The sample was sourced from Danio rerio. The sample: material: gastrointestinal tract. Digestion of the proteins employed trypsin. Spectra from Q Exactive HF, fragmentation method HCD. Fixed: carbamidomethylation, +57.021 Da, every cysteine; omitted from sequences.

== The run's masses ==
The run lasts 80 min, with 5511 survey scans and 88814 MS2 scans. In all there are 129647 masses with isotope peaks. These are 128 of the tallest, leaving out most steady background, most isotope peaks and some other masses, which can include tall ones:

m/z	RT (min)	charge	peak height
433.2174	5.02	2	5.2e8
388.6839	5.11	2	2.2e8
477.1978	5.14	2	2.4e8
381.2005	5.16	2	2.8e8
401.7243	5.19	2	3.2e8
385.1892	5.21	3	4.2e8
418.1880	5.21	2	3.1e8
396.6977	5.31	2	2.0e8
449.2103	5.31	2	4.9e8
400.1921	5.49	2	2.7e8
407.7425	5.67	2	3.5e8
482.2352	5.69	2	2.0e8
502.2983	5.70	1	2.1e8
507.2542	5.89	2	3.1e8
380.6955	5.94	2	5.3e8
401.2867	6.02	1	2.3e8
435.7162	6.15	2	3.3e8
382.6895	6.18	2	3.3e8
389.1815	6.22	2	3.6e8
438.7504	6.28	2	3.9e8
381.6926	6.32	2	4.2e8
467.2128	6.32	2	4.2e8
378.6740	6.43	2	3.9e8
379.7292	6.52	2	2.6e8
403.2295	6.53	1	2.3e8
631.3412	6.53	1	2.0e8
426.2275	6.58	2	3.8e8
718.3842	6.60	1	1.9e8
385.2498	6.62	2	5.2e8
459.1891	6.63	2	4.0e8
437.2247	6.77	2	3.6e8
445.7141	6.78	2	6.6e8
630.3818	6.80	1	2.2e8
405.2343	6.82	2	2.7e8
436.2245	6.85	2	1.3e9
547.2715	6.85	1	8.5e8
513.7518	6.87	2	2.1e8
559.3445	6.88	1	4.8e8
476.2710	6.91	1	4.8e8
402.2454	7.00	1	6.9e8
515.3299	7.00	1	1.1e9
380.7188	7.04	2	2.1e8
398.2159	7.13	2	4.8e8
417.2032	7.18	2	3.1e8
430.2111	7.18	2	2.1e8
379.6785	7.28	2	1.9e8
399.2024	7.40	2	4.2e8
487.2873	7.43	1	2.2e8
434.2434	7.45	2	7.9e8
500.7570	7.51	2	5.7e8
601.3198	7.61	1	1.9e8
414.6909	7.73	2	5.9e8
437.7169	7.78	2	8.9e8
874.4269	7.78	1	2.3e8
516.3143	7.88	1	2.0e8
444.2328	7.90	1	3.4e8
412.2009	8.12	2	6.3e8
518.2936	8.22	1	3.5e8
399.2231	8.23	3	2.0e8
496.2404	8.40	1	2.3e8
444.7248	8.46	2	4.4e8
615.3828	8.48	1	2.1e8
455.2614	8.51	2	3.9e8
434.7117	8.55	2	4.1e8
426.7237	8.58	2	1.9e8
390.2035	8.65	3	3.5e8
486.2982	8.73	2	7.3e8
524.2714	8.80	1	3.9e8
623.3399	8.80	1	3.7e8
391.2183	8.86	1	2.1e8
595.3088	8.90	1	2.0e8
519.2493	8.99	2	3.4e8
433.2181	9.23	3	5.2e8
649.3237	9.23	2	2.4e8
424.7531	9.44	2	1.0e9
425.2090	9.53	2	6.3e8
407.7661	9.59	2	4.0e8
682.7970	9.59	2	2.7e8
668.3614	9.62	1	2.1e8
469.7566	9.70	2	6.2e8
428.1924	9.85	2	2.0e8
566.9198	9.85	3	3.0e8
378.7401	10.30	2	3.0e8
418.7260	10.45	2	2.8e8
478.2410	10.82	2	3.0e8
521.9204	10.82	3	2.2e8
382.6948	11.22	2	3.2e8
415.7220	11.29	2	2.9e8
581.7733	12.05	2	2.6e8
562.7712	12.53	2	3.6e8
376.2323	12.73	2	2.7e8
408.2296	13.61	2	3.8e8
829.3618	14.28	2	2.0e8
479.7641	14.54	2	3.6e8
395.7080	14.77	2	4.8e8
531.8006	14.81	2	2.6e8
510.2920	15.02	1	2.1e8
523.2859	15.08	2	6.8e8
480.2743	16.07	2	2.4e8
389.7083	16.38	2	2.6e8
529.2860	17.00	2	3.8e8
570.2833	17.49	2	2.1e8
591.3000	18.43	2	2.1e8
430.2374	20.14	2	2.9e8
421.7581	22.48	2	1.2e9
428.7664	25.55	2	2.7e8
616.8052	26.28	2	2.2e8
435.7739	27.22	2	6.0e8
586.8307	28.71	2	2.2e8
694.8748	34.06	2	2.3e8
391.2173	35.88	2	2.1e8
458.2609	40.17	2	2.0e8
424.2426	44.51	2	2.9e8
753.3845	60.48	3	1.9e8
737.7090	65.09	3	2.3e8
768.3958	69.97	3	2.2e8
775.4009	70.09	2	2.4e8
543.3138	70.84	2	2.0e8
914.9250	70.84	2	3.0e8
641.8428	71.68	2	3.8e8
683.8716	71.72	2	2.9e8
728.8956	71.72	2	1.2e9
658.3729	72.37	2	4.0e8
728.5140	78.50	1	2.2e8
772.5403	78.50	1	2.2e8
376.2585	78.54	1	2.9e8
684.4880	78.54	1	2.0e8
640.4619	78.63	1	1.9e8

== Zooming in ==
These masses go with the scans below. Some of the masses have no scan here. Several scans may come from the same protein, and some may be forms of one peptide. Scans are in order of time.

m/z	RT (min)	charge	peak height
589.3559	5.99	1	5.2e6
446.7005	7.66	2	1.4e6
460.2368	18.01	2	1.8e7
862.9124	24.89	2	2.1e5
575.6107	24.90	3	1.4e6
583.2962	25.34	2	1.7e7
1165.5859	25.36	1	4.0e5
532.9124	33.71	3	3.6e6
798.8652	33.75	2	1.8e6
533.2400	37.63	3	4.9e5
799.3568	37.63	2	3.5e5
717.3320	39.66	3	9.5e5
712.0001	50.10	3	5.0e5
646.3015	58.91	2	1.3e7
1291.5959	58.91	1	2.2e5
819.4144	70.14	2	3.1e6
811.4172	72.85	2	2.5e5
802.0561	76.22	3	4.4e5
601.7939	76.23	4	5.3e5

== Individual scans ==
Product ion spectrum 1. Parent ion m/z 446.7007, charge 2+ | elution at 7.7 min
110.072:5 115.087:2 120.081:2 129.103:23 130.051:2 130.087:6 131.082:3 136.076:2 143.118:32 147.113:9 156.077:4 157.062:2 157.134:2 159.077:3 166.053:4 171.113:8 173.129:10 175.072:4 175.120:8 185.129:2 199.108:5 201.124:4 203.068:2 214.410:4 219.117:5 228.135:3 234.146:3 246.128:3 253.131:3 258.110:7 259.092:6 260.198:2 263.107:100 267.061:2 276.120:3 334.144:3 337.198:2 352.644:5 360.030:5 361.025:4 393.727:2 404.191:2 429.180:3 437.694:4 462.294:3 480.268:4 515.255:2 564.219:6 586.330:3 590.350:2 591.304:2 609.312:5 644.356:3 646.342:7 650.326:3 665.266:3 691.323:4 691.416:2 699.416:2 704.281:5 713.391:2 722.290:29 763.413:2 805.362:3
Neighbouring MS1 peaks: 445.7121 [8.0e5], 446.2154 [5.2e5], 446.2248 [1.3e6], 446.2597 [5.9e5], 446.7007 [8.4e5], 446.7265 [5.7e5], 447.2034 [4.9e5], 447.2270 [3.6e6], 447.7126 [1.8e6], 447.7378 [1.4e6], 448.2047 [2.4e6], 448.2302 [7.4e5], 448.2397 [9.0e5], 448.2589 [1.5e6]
Assigned peaks:
143.118 → a2
171.113 → b2
175.120 → y1
228.135 → b3
352.644 → y6-H2O^2+
404.191 → y3
437.694 → p-H2O^2+
564.219 → y4
665.266 → y5
704.281 → y6-H2O
722.290 → y6
Putative peptide: GIGTCNDR [confident, 98%]
Protein: Intelectin-1 isoform X1 (itln1, A0AC58JFF1)

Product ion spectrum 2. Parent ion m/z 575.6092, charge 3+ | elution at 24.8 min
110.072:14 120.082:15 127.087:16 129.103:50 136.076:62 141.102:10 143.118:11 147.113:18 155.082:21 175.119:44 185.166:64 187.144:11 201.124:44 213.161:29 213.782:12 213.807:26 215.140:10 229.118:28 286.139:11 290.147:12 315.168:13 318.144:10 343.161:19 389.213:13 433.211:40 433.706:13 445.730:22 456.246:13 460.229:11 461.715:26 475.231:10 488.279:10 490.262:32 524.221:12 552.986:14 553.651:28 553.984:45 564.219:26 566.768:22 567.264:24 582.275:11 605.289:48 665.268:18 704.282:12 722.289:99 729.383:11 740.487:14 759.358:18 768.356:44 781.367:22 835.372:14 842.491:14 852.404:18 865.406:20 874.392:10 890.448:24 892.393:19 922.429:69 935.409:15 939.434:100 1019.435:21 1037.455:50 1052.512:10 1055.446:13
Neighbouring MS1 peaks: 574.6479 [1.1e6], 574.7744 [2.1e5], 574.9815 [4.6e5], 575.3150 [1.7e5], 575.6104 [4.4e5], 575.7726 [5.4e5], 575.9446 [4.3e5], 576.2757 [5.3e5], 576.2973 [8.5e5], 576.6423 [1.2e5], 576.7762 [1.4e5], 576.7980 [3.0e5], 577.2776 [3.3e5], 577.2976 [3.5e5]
Relative to scan 1, the neutral mass is about 832.42 Da heavier. Shared peaks include that scan's y1, y4, y5 and y6.
Assigned peaks:
110.072 → immonium H
136.076 → immonium Y
175.119 → y1
290.147 → y2
445.730 → b7^2+
564.219 → y4
665.268 → y5
704.282 → y6-H2O
722.289 → y6
835.372 → y7
874.392 → y8-H2O
890.448 → b7
892.393 → y8
1037.455 → y9-H2O
Putative peptide: KYHLQYGIGTCNDR [confident, 99%]
Protein: Intelectin-1 isoform X1 (itln1, A0AC58JFF1)

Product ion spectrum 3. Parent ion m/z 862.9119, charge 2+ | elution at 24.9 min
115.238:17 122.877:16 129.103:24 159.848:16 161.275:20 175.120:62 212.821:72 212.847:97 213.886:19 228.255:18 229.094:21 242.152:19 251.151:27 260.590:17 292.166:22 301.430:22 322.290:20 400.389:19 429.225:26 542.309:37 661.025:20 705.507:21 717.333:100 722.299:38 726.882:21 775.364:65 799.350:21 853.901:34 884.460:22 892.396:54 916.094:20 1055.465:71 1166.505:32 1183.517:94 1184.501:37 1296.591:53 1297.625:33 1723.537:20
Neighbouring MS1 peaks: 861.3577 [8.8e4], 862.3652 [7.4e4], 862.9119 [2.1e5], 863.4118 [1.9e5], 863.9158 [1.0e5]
Assigned peaks:
175.120 → y1
242.152 → int(LQ)
251.151 → int(HL)
292.166 → b2
429.225 → b3
542.309 → b4
717.333 → y12^2+
853.901 → p-H2O^2+
892.396 → y8
1055.465 → y9
1183.517 → y10
1296.591 → y11
Putative peptide: KYHLQYGIGTCNDR [confident, 99%]
Protein: Intelectin-1 isoform X1 (itln1, A0AC58JFF1)

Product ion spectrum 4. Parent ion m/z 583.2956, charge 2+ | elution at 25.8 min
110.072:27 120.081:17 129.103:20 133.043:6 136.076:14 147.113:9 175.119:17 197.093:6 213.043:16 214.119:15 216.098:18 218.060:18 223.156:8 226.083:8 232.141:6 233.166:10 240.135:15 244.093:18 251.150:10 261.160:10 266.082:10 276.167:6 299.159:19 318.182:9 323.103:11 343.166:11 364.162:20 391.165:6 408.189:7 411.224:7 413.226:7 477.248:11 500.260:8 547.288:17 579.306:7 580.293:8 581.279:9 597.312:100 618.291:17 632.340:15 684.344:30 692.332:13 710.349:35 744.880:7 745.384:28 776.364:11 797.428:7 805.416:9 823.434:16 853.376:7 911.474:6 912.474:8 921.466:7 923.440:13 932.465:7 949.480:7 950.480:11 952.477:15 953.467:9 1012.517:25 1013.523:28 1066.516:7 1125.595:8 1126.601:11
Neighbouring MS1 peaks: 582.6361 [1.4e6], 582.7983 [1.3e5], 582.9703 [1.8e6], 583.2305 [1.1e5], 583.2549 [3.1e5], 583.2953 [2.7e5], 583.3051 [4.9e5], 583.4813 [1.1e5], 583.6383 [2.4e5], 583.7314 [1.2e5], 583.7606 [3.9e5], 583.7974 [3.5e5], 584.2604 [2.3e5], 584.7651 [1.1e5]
Assigned peaks:
136.076 → immonium Y
175.119 → y1
197.093 → b2-NH3
214.119 → b2
343.166 → b3
547.288 → y5
692.332 → y6-H2O
710.349 → y6
805.416 → y7-H2O
823.434 → y7
952.477 → y8
1066.516 → y9
Putative peptide: VNELYGESVR [confident, 99%]
Protein: Intelectin-1 isoform X1 (itln1, A0AC58JFF1)

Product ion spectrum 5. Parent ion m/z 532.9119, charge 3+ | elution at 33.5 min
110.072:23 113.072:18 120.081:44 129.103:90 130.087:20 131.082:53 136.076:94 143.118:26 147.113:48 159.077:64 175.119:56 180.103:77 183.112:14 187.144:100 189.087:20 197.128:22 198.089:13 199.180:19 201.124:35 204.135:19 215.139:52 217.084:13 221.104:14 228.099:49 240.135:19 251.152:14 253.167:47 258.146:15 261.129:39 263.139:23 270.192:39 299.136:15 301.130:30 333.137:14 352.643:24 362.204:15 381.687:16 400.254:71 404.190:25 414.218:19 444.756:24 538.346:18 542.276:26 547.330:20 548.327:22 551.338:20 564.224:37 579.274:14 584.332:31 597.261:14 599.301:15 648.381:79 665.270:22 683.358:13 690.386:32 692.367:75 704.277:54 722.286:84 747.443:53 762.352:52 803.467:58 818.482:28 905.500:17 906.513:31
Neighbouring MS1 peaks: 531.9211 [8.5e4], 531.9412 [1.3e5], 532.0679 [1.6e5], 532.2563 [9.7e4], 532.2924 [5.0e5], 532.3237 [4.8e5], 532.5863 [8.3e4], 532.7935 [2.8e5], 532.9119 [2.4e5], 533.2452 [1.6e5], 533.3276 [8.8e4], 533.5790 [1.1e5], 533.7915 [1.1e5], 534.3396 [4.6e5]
Relative to scan 2, this peptide measures about 128.09 Da lighter. Shared peaks include that scan's y1, y4, y5 and y6. Shifted by that mass, divided by the ion's charge: that scan's b7 to 762.352 (b6 here), b7^2+ to 381.687 (b6^2+ here).
Assigned peaks:
110.072 → immonium H
136.076 → immonium Y
175.119 → y1
301.130 → b2
333.137 → y5^2+
352.643 → y6-H2O^2+
381.687 → b6^2+
404.190 → y3
414.218 → b3
542.276 → b4
564.224 → y4
665.270 → y5
704.277 → y6-H2O
722.286 → y6
762.352 → b6
Putative peptide: YHLQYGIGTCNDR [confident, 99%]
Protein: Intelectin-1 isoform X1 (itln1, A0AC58JFF1)

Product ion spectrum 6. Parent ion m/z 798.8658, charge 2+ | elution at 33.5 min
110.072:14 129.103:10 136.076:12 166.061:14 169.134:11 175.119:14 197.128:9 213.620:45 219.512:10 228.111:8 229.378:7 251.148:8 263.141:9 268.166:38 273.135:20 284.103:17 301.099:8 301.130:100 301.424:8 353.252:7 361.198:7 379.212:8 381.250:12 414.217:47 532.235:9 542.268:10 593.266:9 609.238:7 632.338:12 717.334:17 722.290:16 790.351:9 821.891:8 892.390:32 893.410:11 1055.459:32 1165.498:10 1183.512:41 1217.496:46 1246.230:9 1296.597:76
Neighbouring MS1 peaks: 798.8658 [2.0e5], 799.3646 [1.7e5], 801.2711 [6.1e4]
The same neutral mass as scan 5, at another charge and at about the same time. The peaks in common include that scan's b2, b3, b4, y1 and y6.
Assigned peaks:
110.072 → immonium H
136.076 → immonium Y
175.119 → y1
251.148 → int(HL)
273.135 → a2
301.130 → b2
379.212 → int(HLQ)
414.217 → b3
542.268 → b4
717.334 → y12^2+
722.290 → y6
790.351 → p-NH3^2+
892.390 → y8
1055.459 → y9
1165.498 → y10-H2O
1183.512 → y10
1296.597 → y11
Putative peptide: YHLQYGIGTCNDR [confident, 99%]
Protein: Intelectin-1 isoform X1 (itln1, A0AC58JFF1)

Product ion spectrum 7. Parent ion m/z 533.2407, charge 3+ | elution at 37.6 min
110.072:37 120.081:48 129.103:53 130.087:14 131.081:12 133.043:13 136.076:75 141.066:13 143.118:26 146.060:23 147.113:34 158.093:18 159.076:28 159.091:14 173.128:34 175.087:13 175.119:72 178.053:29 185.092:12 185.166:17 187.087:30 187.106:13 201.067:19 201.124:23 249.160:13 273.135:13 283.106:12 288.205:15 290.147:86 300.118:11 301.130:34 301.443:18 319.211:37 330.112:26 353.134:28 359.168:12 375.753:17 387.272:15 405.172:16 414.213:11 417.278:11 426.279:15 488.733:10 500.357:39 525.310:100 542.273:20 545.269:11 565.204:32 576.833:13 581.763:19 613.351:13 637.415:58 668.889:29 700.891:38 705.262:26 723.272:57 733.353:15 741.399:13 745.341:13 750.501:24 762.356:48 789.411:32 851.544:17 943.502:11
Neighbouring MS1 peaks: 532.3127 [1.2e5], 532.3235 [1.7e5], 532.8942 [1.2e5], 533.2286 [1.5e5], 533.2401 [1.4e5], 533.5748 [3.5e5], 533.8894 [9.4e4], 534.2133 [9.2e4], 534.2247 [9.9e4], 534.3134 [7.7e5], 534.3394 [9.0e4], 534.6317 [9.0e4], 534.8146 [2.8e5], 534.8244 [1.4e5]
Against scan 6, this peptide measures about 0.98 Da heavier. Recurring here: scan 6's b2, b3, b4 and y1. Shifted by that mass: that scan's y6 to 723.272.
Assigned peaks:
110.072 → immonium H
133.043 → immonium C(cam)
136.076 → immonium Y
158.093 → y1-NH3
175.119 → y1
273.135 → a2
283.106 → y4^2+
290.147 → y2
301.130 → b2
353.134 → y6-H2O^2+
405.172 → y3
414.213 → b3
542.273 → b4
565.204 → y4
705.262 → y6-H2O
723.272 → y6
762.356 → b6
Putative peptide: YHLQYGIGTCN[+0.9840]DR [confident, 99%]
Protein: Intelectin-1 isoform X1 (itln1, A0AC58JFF1)

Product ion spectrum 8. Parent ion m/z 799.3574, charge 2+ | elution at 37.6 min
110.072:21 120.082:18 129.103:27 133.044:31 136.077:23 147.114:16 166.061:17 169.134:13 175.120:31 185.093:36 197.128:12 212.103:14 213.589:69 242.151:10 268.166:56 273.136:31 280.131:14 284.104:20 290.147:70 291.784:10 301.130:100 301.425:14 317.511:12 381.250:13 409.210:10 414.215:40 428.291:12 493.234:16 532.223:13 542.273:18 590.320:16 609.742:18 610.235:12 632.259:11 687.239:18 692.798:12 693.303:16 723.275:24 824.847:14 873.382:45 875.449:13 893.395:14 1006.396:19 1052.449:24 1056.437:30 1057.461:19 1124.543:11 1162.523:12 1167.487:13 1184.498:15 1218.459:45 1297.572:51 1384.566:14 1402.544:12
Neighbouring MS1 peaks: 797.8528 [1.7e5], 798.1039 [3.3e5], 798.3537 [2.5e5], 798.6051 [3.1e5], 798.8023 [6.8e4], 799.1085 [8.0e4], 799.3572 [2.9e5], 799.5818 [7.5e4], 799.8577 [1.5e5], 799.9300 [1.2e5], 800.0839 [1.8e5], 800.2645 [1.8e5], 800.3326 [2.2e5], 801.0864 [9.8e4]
Same neutral mass as scan 7, at another charge and at about the same time. Shared peaks include that scan's b2, b3, b4, y1, y2 and y6.
Assigned peaks:
110.072 → immonium H
133.044 → immonium C(cam)
136.077 → immonium Y
175.120 → y1
273.136 → a2
290.147 → y2
301.130 → b2
414.215 → b3
542.273 → b4
723.275 → y6
875.449 → b7
1056.437 → y9
1167.487 → y10-NH3
1184.498 → y10
Putative peptide: YHLQYGIGTCN[+0.9840]DR [confident, 99%]
Protein: Intelectin-1 isoform X1 (itln1, A0AC58JFF1)

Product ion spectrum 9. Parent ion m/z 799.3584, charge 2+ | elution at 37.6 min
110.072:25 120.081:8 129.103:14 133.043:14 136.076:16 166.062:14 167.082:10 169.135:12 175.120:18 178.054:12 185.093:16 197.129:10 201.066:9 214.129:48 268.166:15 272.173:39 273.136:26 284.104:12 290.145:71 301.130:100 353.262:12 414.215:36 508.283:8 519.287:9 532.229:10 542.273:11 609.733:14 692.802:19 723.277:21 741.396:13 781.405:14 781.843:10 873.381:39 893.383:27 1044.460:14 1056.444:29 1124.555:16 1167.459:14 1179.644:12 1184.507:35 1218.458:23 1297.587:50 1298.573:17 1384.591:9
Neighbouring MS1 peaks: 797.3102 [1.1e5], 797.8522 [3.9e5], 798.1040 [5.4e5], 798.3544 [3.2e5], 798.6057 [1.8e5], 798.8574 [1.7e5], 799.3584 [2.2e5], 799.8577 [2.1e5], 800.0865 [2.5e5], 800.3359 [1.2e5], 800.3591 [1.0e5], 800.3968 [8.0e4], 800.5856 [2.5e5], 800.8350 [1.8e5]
The same neutral mass as scan 7, in a different charge state and at about the same time. Recurring here: that scan's b2, b3, b4, y1, y2 and y6.
Assigned peaks:
110.072 → immonium H
133.043 → immonium C(cam)
136.076 → immonium Y
175.120 → y1
273.136 → a2
290.145 → y2
301.130 → b2
414.215 → b3
542.273 → b4
723.277 → y6
893.383 → y8
1056.444 → y9
1184.507 → y10
1297.587 → y11
Putative peptide: YHLQYGIGTCN[+0.9840]DR [confident, 99%]
Protein: Intelectin-1 isoform X1 (itln1, A0AC58JFF1)

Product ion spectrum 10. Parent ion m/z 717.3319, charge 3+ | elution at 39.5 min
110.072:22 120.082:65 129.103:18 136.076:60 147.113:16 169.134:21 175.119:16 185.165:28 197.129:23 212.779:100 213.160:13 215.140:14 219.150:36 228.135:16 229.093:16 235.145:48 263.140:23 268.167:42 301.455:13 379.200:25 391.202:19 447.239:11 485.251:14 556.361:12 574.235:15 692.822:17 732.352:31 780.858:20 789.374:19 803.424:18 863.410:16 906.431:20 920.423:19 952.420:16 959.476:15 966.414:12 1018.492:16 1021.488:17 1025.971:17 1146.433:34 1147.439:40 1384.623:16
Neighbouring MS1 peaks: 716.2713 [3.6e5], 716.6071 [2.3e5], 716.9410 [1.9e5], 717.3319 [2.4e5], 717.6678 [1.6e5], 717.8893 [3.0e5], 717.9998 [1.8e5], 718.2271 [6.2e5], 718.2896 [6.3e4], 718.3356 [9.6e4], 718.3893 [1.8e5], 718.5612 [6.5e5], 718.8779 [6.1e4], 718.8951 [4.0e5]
Assigned peaks:
120.082 → immonium F
129.103 → y1-H2O
136.076 → immonium Y
147.113 → y1
219.150 → a2
556.361 → y5
692.822 → y12^2+
803.424 → y7
920.423 → y16-CH4SO^2+
952.420 → y16^2+
966.414 → b8
1021.488 → y9
1025.971 → y17^2+
1384.623 → y12
Putative peptide: VFNNYQEAYAM[+15.9949]CSGVRPK [probable, 90%]
Protein: Intelectin-1 isoform X1 (itln1, A0AC58JFF1)

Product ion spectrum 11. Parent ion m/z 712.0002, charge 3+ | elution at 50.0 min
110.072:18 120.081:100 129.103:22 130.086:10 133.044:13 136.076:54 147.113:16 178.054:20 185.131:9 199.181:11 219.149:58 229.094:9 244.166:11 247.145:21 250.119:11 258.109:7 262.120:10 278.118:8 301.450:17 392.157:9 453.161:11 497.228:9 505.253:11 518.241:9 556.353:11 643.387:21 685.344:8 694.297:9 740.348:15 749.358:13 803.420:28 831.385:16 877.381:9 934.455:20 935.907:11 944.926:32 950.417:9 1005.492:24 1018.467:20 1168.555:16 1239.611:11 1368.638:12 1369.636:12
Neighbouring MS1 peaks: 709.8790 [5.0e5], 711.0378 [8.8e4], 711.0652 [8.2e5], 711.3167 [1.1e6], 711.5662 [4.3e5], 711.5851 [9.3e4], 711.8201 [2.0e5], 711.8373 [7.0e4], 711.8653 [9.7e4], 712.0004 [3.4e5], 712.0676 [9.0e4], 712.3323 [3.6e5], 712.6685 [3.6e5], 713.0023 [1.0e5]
Against scan 10, this peptide measures about 16.00 Da lighter. Recurring here: that scan's y1, y5 and y7. Shifted by that mass: that scan's y9 to 1005.492, y12 to 1368.638.
Assigned peaks:
120.081 → immonium F
129.103 → y1-H2O
130.086 → y1-NH3
133.044 → immonium C(cam)
136.076 → immonium Y
147.113 → y1
219.149 → a2
229.094 → int(NN)
244.166 → y2
247.145 → b2
258.109 → int(QE)
262.120 → int(FN)
392.157 → int(NNY)
556.353 → y5
643.387 → y6
740.348 → y13-NH3^2+
803.420 → y7
877.381 → b7-H2O
934.455 → y8
935.907 → y16-NH3^2+
1005.492 → y9
1168.555 → y10
1239.611 → y11
1368.638 → y12
1369.636 → y12 13C
Putative peptide: VFNNYQEAYAMCSGVRPK [confident, 99%]
Protein: Intelectin-1 isoform X1 (itln1, A0AC58JFF1)

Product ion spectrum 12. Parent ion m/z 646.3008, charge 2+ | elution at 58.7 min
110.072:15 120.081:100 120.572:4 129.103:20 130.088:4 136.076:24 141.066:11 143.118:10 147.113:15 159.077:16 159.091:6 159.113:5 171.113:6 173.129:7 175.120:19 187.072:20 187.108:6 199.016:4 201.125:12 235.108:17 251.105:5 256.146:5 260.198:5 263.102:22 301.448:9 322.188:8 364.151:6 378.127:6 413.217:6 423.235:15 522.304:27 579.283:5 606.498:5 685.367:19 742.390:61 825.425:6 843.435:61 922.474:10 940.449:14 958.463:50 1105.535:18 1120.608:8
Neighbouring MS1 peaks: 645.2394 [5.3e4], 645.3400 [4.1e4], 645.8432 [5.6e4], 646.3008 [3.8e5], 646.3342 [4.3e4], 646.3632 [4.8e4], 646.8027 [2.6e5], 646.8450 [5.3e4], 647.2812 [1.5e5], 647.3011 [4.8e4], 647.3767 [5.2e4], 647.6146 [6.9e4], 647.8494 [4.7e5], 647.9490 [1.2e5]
Assigned peaks:
120.081 → immonium F
136.076 → immonium Y
159.077 → a2
173.129 → int(VT-CO)
175.120 → y1
187.072 → b2
201.125 → int(VT)
235.108 → int(DF-CO)
263.102 → int(DF)
322.188 → y2
364.151 → int(FDT)
378.127 → int(DFD)
413.217 → y7-H2O^2+
423.235 → y3
522.304 → y4
685.367 → y5
742.390 → y6
825.425 → y7-H2O
843.435 → y7
940.449 → y8-H2O
958.463 → y8
1105.535 → y9
Putative peptide: ADFDTGYVTFR [confident, 99%]
Protein: Intelectin-1 isoform X1 (itln1, A0AC58JFF1)

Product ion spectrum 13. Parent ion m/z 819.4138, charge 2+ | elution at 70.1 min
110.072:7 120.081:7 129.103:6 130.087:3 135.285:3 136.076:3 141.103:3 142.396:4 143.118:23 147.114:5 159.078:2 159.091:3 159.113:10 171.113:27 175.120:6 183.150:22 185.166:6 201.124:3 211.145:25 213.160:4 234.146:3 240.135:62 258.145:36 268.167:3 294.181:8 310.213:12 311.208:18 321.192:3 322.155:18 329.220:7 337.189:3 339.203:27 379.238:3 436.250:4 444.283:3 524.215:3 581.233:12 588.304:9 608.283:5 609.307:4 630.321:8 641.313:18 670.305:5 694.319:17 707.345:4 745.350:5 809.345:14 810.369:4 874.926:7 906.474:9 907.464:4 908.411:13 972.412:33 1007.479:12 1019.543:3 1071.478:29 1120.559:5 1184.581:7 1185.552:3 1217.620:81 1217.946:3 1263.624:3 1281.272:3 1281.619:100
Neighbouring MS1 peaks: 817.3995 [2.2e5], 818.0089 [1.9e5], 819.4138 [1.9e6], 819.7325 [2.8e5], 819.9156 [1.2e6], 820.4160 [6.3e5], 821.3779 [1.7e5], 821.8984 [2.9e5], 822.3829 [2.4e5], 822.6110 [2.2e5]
Assigned peaks:
136.076 → immonium Y
143.118 → a2
171.113 → b2
175.120 → y1
183.150 → int(PI-CO)
185.166 → int(IV-CO)
201.124 → int(IS)
211.145 → int(PI)
213.160 → int(IV)
240.135 → b3-H2O
258.145 → b3
310.213 → int(VPI)
322.155 → y2
339.203 → b4-H2O
436.250 → b5-H2O
524.215 → y4
581.233 → y5
588.304 → int(PIVYD)
630.321 → y6-CH4SO
641.313 → y11^2+
694.319 → y6
745.350 → y7-CH4SO
809.345 → y7
908.411 → y8-CH4SO
972.412 → y8
1007.479 → y9-CH4SO
1071.478 → y9
1120.559 → y10-CH4SO
1217.620 → y11-CH4SO
1263.624 → y11-H2O
1281.619 → y11
Putative peptide: GISVPIVYDIGSDM[+15.9949]R [confident, 99%]
Protein: Intelectin-1 isoform X1 (itln1, A0AC58JFF1)

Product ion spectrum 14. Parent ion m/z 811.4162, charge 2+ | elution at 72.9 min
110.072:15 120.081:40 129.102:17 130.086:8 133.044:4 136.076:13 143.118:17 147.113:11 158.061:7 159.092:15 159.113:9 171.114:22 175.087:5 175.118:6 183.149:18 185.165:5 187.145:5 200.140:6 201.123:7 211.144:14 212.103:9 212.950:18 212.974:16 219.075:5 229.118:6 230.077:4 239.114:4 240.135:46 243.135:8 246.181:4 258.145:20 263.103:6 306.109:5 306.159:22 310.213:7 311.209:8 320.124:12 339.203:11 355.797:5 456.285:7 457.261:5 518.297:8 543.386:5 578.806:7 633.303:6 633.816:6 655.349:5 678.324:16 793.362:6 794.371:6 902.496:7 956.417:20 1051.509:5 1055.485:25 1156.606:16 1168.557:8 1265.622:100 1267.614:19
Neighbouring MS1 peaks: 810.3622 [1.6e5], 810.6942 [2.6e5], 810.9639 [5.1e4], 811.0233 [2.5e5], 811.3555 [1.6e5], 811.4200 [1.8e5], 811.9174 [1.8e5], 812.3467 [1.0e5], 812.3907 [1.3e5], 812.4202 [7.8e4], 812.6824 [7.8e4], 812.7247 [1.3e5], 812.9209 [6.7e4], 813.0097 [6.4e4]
Against scan 13, the neutral mass is about 16.00 Da lighter. The peaks in common include that scan's b2, b3 and y1. Moved by the same mass: scan 13's y2 to 306.159, y6 to 678.324, y8 to 956.417, y9 to 1055.485, y11 to 1265.622.
Assigned peaks:
136.076 → immonium Y
143.118 → a2
171.114 → b2
175.118 → y1
183.149 → int(PI-CO)
201.123 → int(IS)
211.144 → int(PI)
229.118 → int(DI)
240.135 → b3-H2O
258.145 → b3
306.159 → y2
310.213 → int(VPI)
339.203 → b4-H2O
678.324 → y6
956.417 → y8
1055.485 → y9
1168.557 → y10
1265.622 → y11
Putative peptide: GISVPIVYDIGSDMR [confident, 99%]
Protein: Intelectin-1 isoform X1 (itln1, A0AC58JFF1)

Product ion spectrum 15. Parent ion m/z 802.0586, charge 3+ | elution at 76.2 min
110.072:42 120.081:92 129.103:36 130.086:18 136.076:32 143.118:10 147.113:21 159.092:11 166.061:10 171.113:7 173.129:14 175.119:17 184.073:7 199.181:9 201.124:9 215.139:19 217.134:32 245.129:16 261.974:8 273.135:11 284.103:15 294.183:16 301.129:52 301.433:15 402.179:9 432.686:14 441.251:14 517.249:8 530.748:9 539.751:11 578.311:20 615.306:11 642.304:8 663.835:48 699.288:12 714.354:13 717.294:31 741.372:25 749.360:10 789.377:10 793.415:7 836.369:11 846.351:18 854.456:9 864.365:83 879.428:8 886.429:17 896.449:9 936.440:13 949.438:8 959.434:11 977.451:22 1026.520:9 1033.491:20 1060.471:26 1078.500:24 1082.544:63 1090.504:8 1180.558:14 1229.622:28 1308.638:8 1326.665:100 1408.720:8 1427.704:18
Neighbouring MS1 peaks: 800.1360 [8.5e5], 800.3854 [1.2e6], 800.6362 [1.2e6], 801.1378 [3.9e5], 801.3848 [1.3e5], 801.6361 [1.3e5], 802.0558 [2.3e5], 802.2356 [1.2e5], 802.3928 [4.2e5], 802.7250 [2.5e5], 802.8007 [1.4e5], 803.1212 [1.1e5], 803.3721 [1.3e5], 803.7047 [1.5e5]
Assigned peaks:
110.072 → immonium H
120.081 → immonium F
129.103 → y1-H2O
130.086 → y1-NH3
136.076 → immonium Y
147.113 → y1
215.139 → int(LT)
217.134 → int(PF-CO)
245.129 → int(PF)
273.135 → a2
294.183 → y2
301.129 → b2
402.179 → b3
432.686 → b7^2+
441.251 → y3
530.748 → b9-H2O^2+
539.751 → b9^2+
578.311 → y4
615.306 → y10^2+
663.835 → y11^2+
699.288 → b6-H2O
714.354 → y12^2+
717.294 → b6
741.372 → y5
836.369 → a7
846.351 → b7-H2O
854.456 → y6
864.365 → b7
959.434 → b8-H2O
977.451 → b8
1060.471 → b9-H2O
1078.500 → b9
1082.544 → y9
1229.622 → y10
1326.665 → y11
1427.704 → y12
Putative peptide: YHTNSNFLTPFGGNLYHFFK [confident, 99%]
Protein: Intelectin-1 isoform X1 (itln1, A0AC58JFF1)

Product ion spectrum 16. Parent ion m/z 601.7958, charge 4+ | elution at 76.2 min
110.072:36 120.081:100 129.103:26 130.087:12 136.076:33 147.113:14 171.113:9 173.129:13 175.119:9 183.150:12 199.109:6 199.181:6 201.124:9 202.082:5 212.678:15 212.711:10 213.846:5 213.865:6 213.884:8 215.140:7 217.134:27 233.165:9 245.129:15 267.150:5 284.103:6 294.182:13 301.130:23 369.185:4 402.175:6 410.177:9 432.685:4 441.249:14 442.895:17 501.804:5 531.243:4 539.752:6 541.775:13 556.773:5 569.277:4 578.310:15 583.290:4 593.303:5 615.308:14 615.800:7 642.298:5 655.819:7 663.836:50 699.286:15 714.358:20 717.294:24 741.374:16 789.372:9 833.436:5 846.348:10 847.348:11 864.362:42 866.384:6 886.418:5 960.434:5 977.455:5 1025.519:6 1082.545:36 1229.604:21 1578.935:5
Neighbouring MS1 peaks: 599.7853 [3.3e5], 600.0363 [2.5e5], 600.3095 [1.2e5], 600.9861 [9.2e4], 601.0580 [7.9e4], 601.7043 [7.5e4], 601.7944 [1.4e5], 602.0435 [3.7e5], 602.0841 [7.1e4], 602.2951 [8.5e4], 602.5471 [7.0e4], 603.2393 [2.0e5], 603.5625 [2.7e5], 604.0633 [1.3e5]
Same neutral mass as scan 15, at another charge and at about the same time. Recurring here: scan 15's y3, y4, y5, y9, y10, y10^2+, y11^2+ and y12^2+.
Assigned peaks:
110.072 → immonium H
120.081 → immonium F
129.103 → y1-H2O
130.087 → y1-NH3
136.076 → immonium Y
147.113 → y1
171.113 → int(TP-CO)
199.109 → int(TP)
202.082 → int(NS)
215.140 → int(LT)
217.134 → int(PF-CO)
245.129 → int(PF)
294.182 → y2
301.130 → b2
402.175 → b3
432.685 → b7^2+
441.249 → y3
442.895 → y11^3+
531.243 → b9-NH3^2+
539.752 → b9^2+
541.775 → y9^2+
578.310 → y4
615.308 → y10^2+
663.836 → y11^2+
699.286 → b6-H2O
714.358 → y12^2+
717.294 → b6
741.374 → y5
846.348 → b7-H2O
847.348 → b7-H2O 13C
864.362 → b7
977.455 → b8
1025.519 → y8
1082.545 → y9
1229.604 → y10
Putative peptide: YHTNSNFLTPFGGNLYHFFK [confident, 99%]
Protein: Intelectin-1 isoform X1 (itln1, A0AC58JFF1)

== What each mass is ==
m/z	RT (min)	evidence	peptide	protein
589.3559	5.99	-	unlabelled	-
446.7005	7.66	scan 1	GIGTCNDR	itln1
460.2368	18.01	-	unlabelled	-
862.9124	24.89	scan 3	KYHLQYGIGTCNDR	itln1
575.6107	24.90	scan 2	KYHLQYGIGTCNDR	itln1
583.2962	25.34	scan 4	VNELYGESVR	itln1
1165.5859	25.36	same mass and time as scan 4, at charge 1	VNELYGESVR	itln1
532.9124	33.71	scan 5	YHLQYGIGTCNDR	itln1
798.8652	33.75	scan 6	YHLQYGIGTCNDR	itln1
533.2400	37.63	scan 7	YHLQYGIGTCN[+0.9840]DR	itln1
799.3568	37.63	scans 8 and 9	YHLQYGIGTCN[+0.9840]DR	itln1
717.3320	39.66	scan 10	VFNNYQEAYAM[+15.9949]CSGVRPK	itln1
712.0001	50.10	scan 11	VFNNYQEAYAMCSGVRPK	itln1
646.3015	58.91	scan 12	ADFDTGYVTFR	itln1
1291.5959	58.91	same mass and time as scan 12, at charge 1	ADFDTGYVTFR	itln1
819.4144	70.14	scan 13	GISVPIVYDIGSDM[+15.9949]R	itln1
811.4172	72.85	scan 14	GISVPIVYDIGSDMR	itln1
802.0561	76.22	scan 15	YHTNSNFLTPFGGNLYHFFK	itln1
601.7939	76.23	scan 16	YHTNSNFLTPFGGNLYHFFK	itln1

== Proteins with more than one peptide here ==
- Scans 1, 2, 3, 4, 5, 6, 7, 8, 9, 10, 11, 12, 13, 14, 15 and 16: 8 peptides of Intelectin-1 isoform X1 (itln1, A0AC58JFF1). These scans cover residues 172-259 of its 311 residues.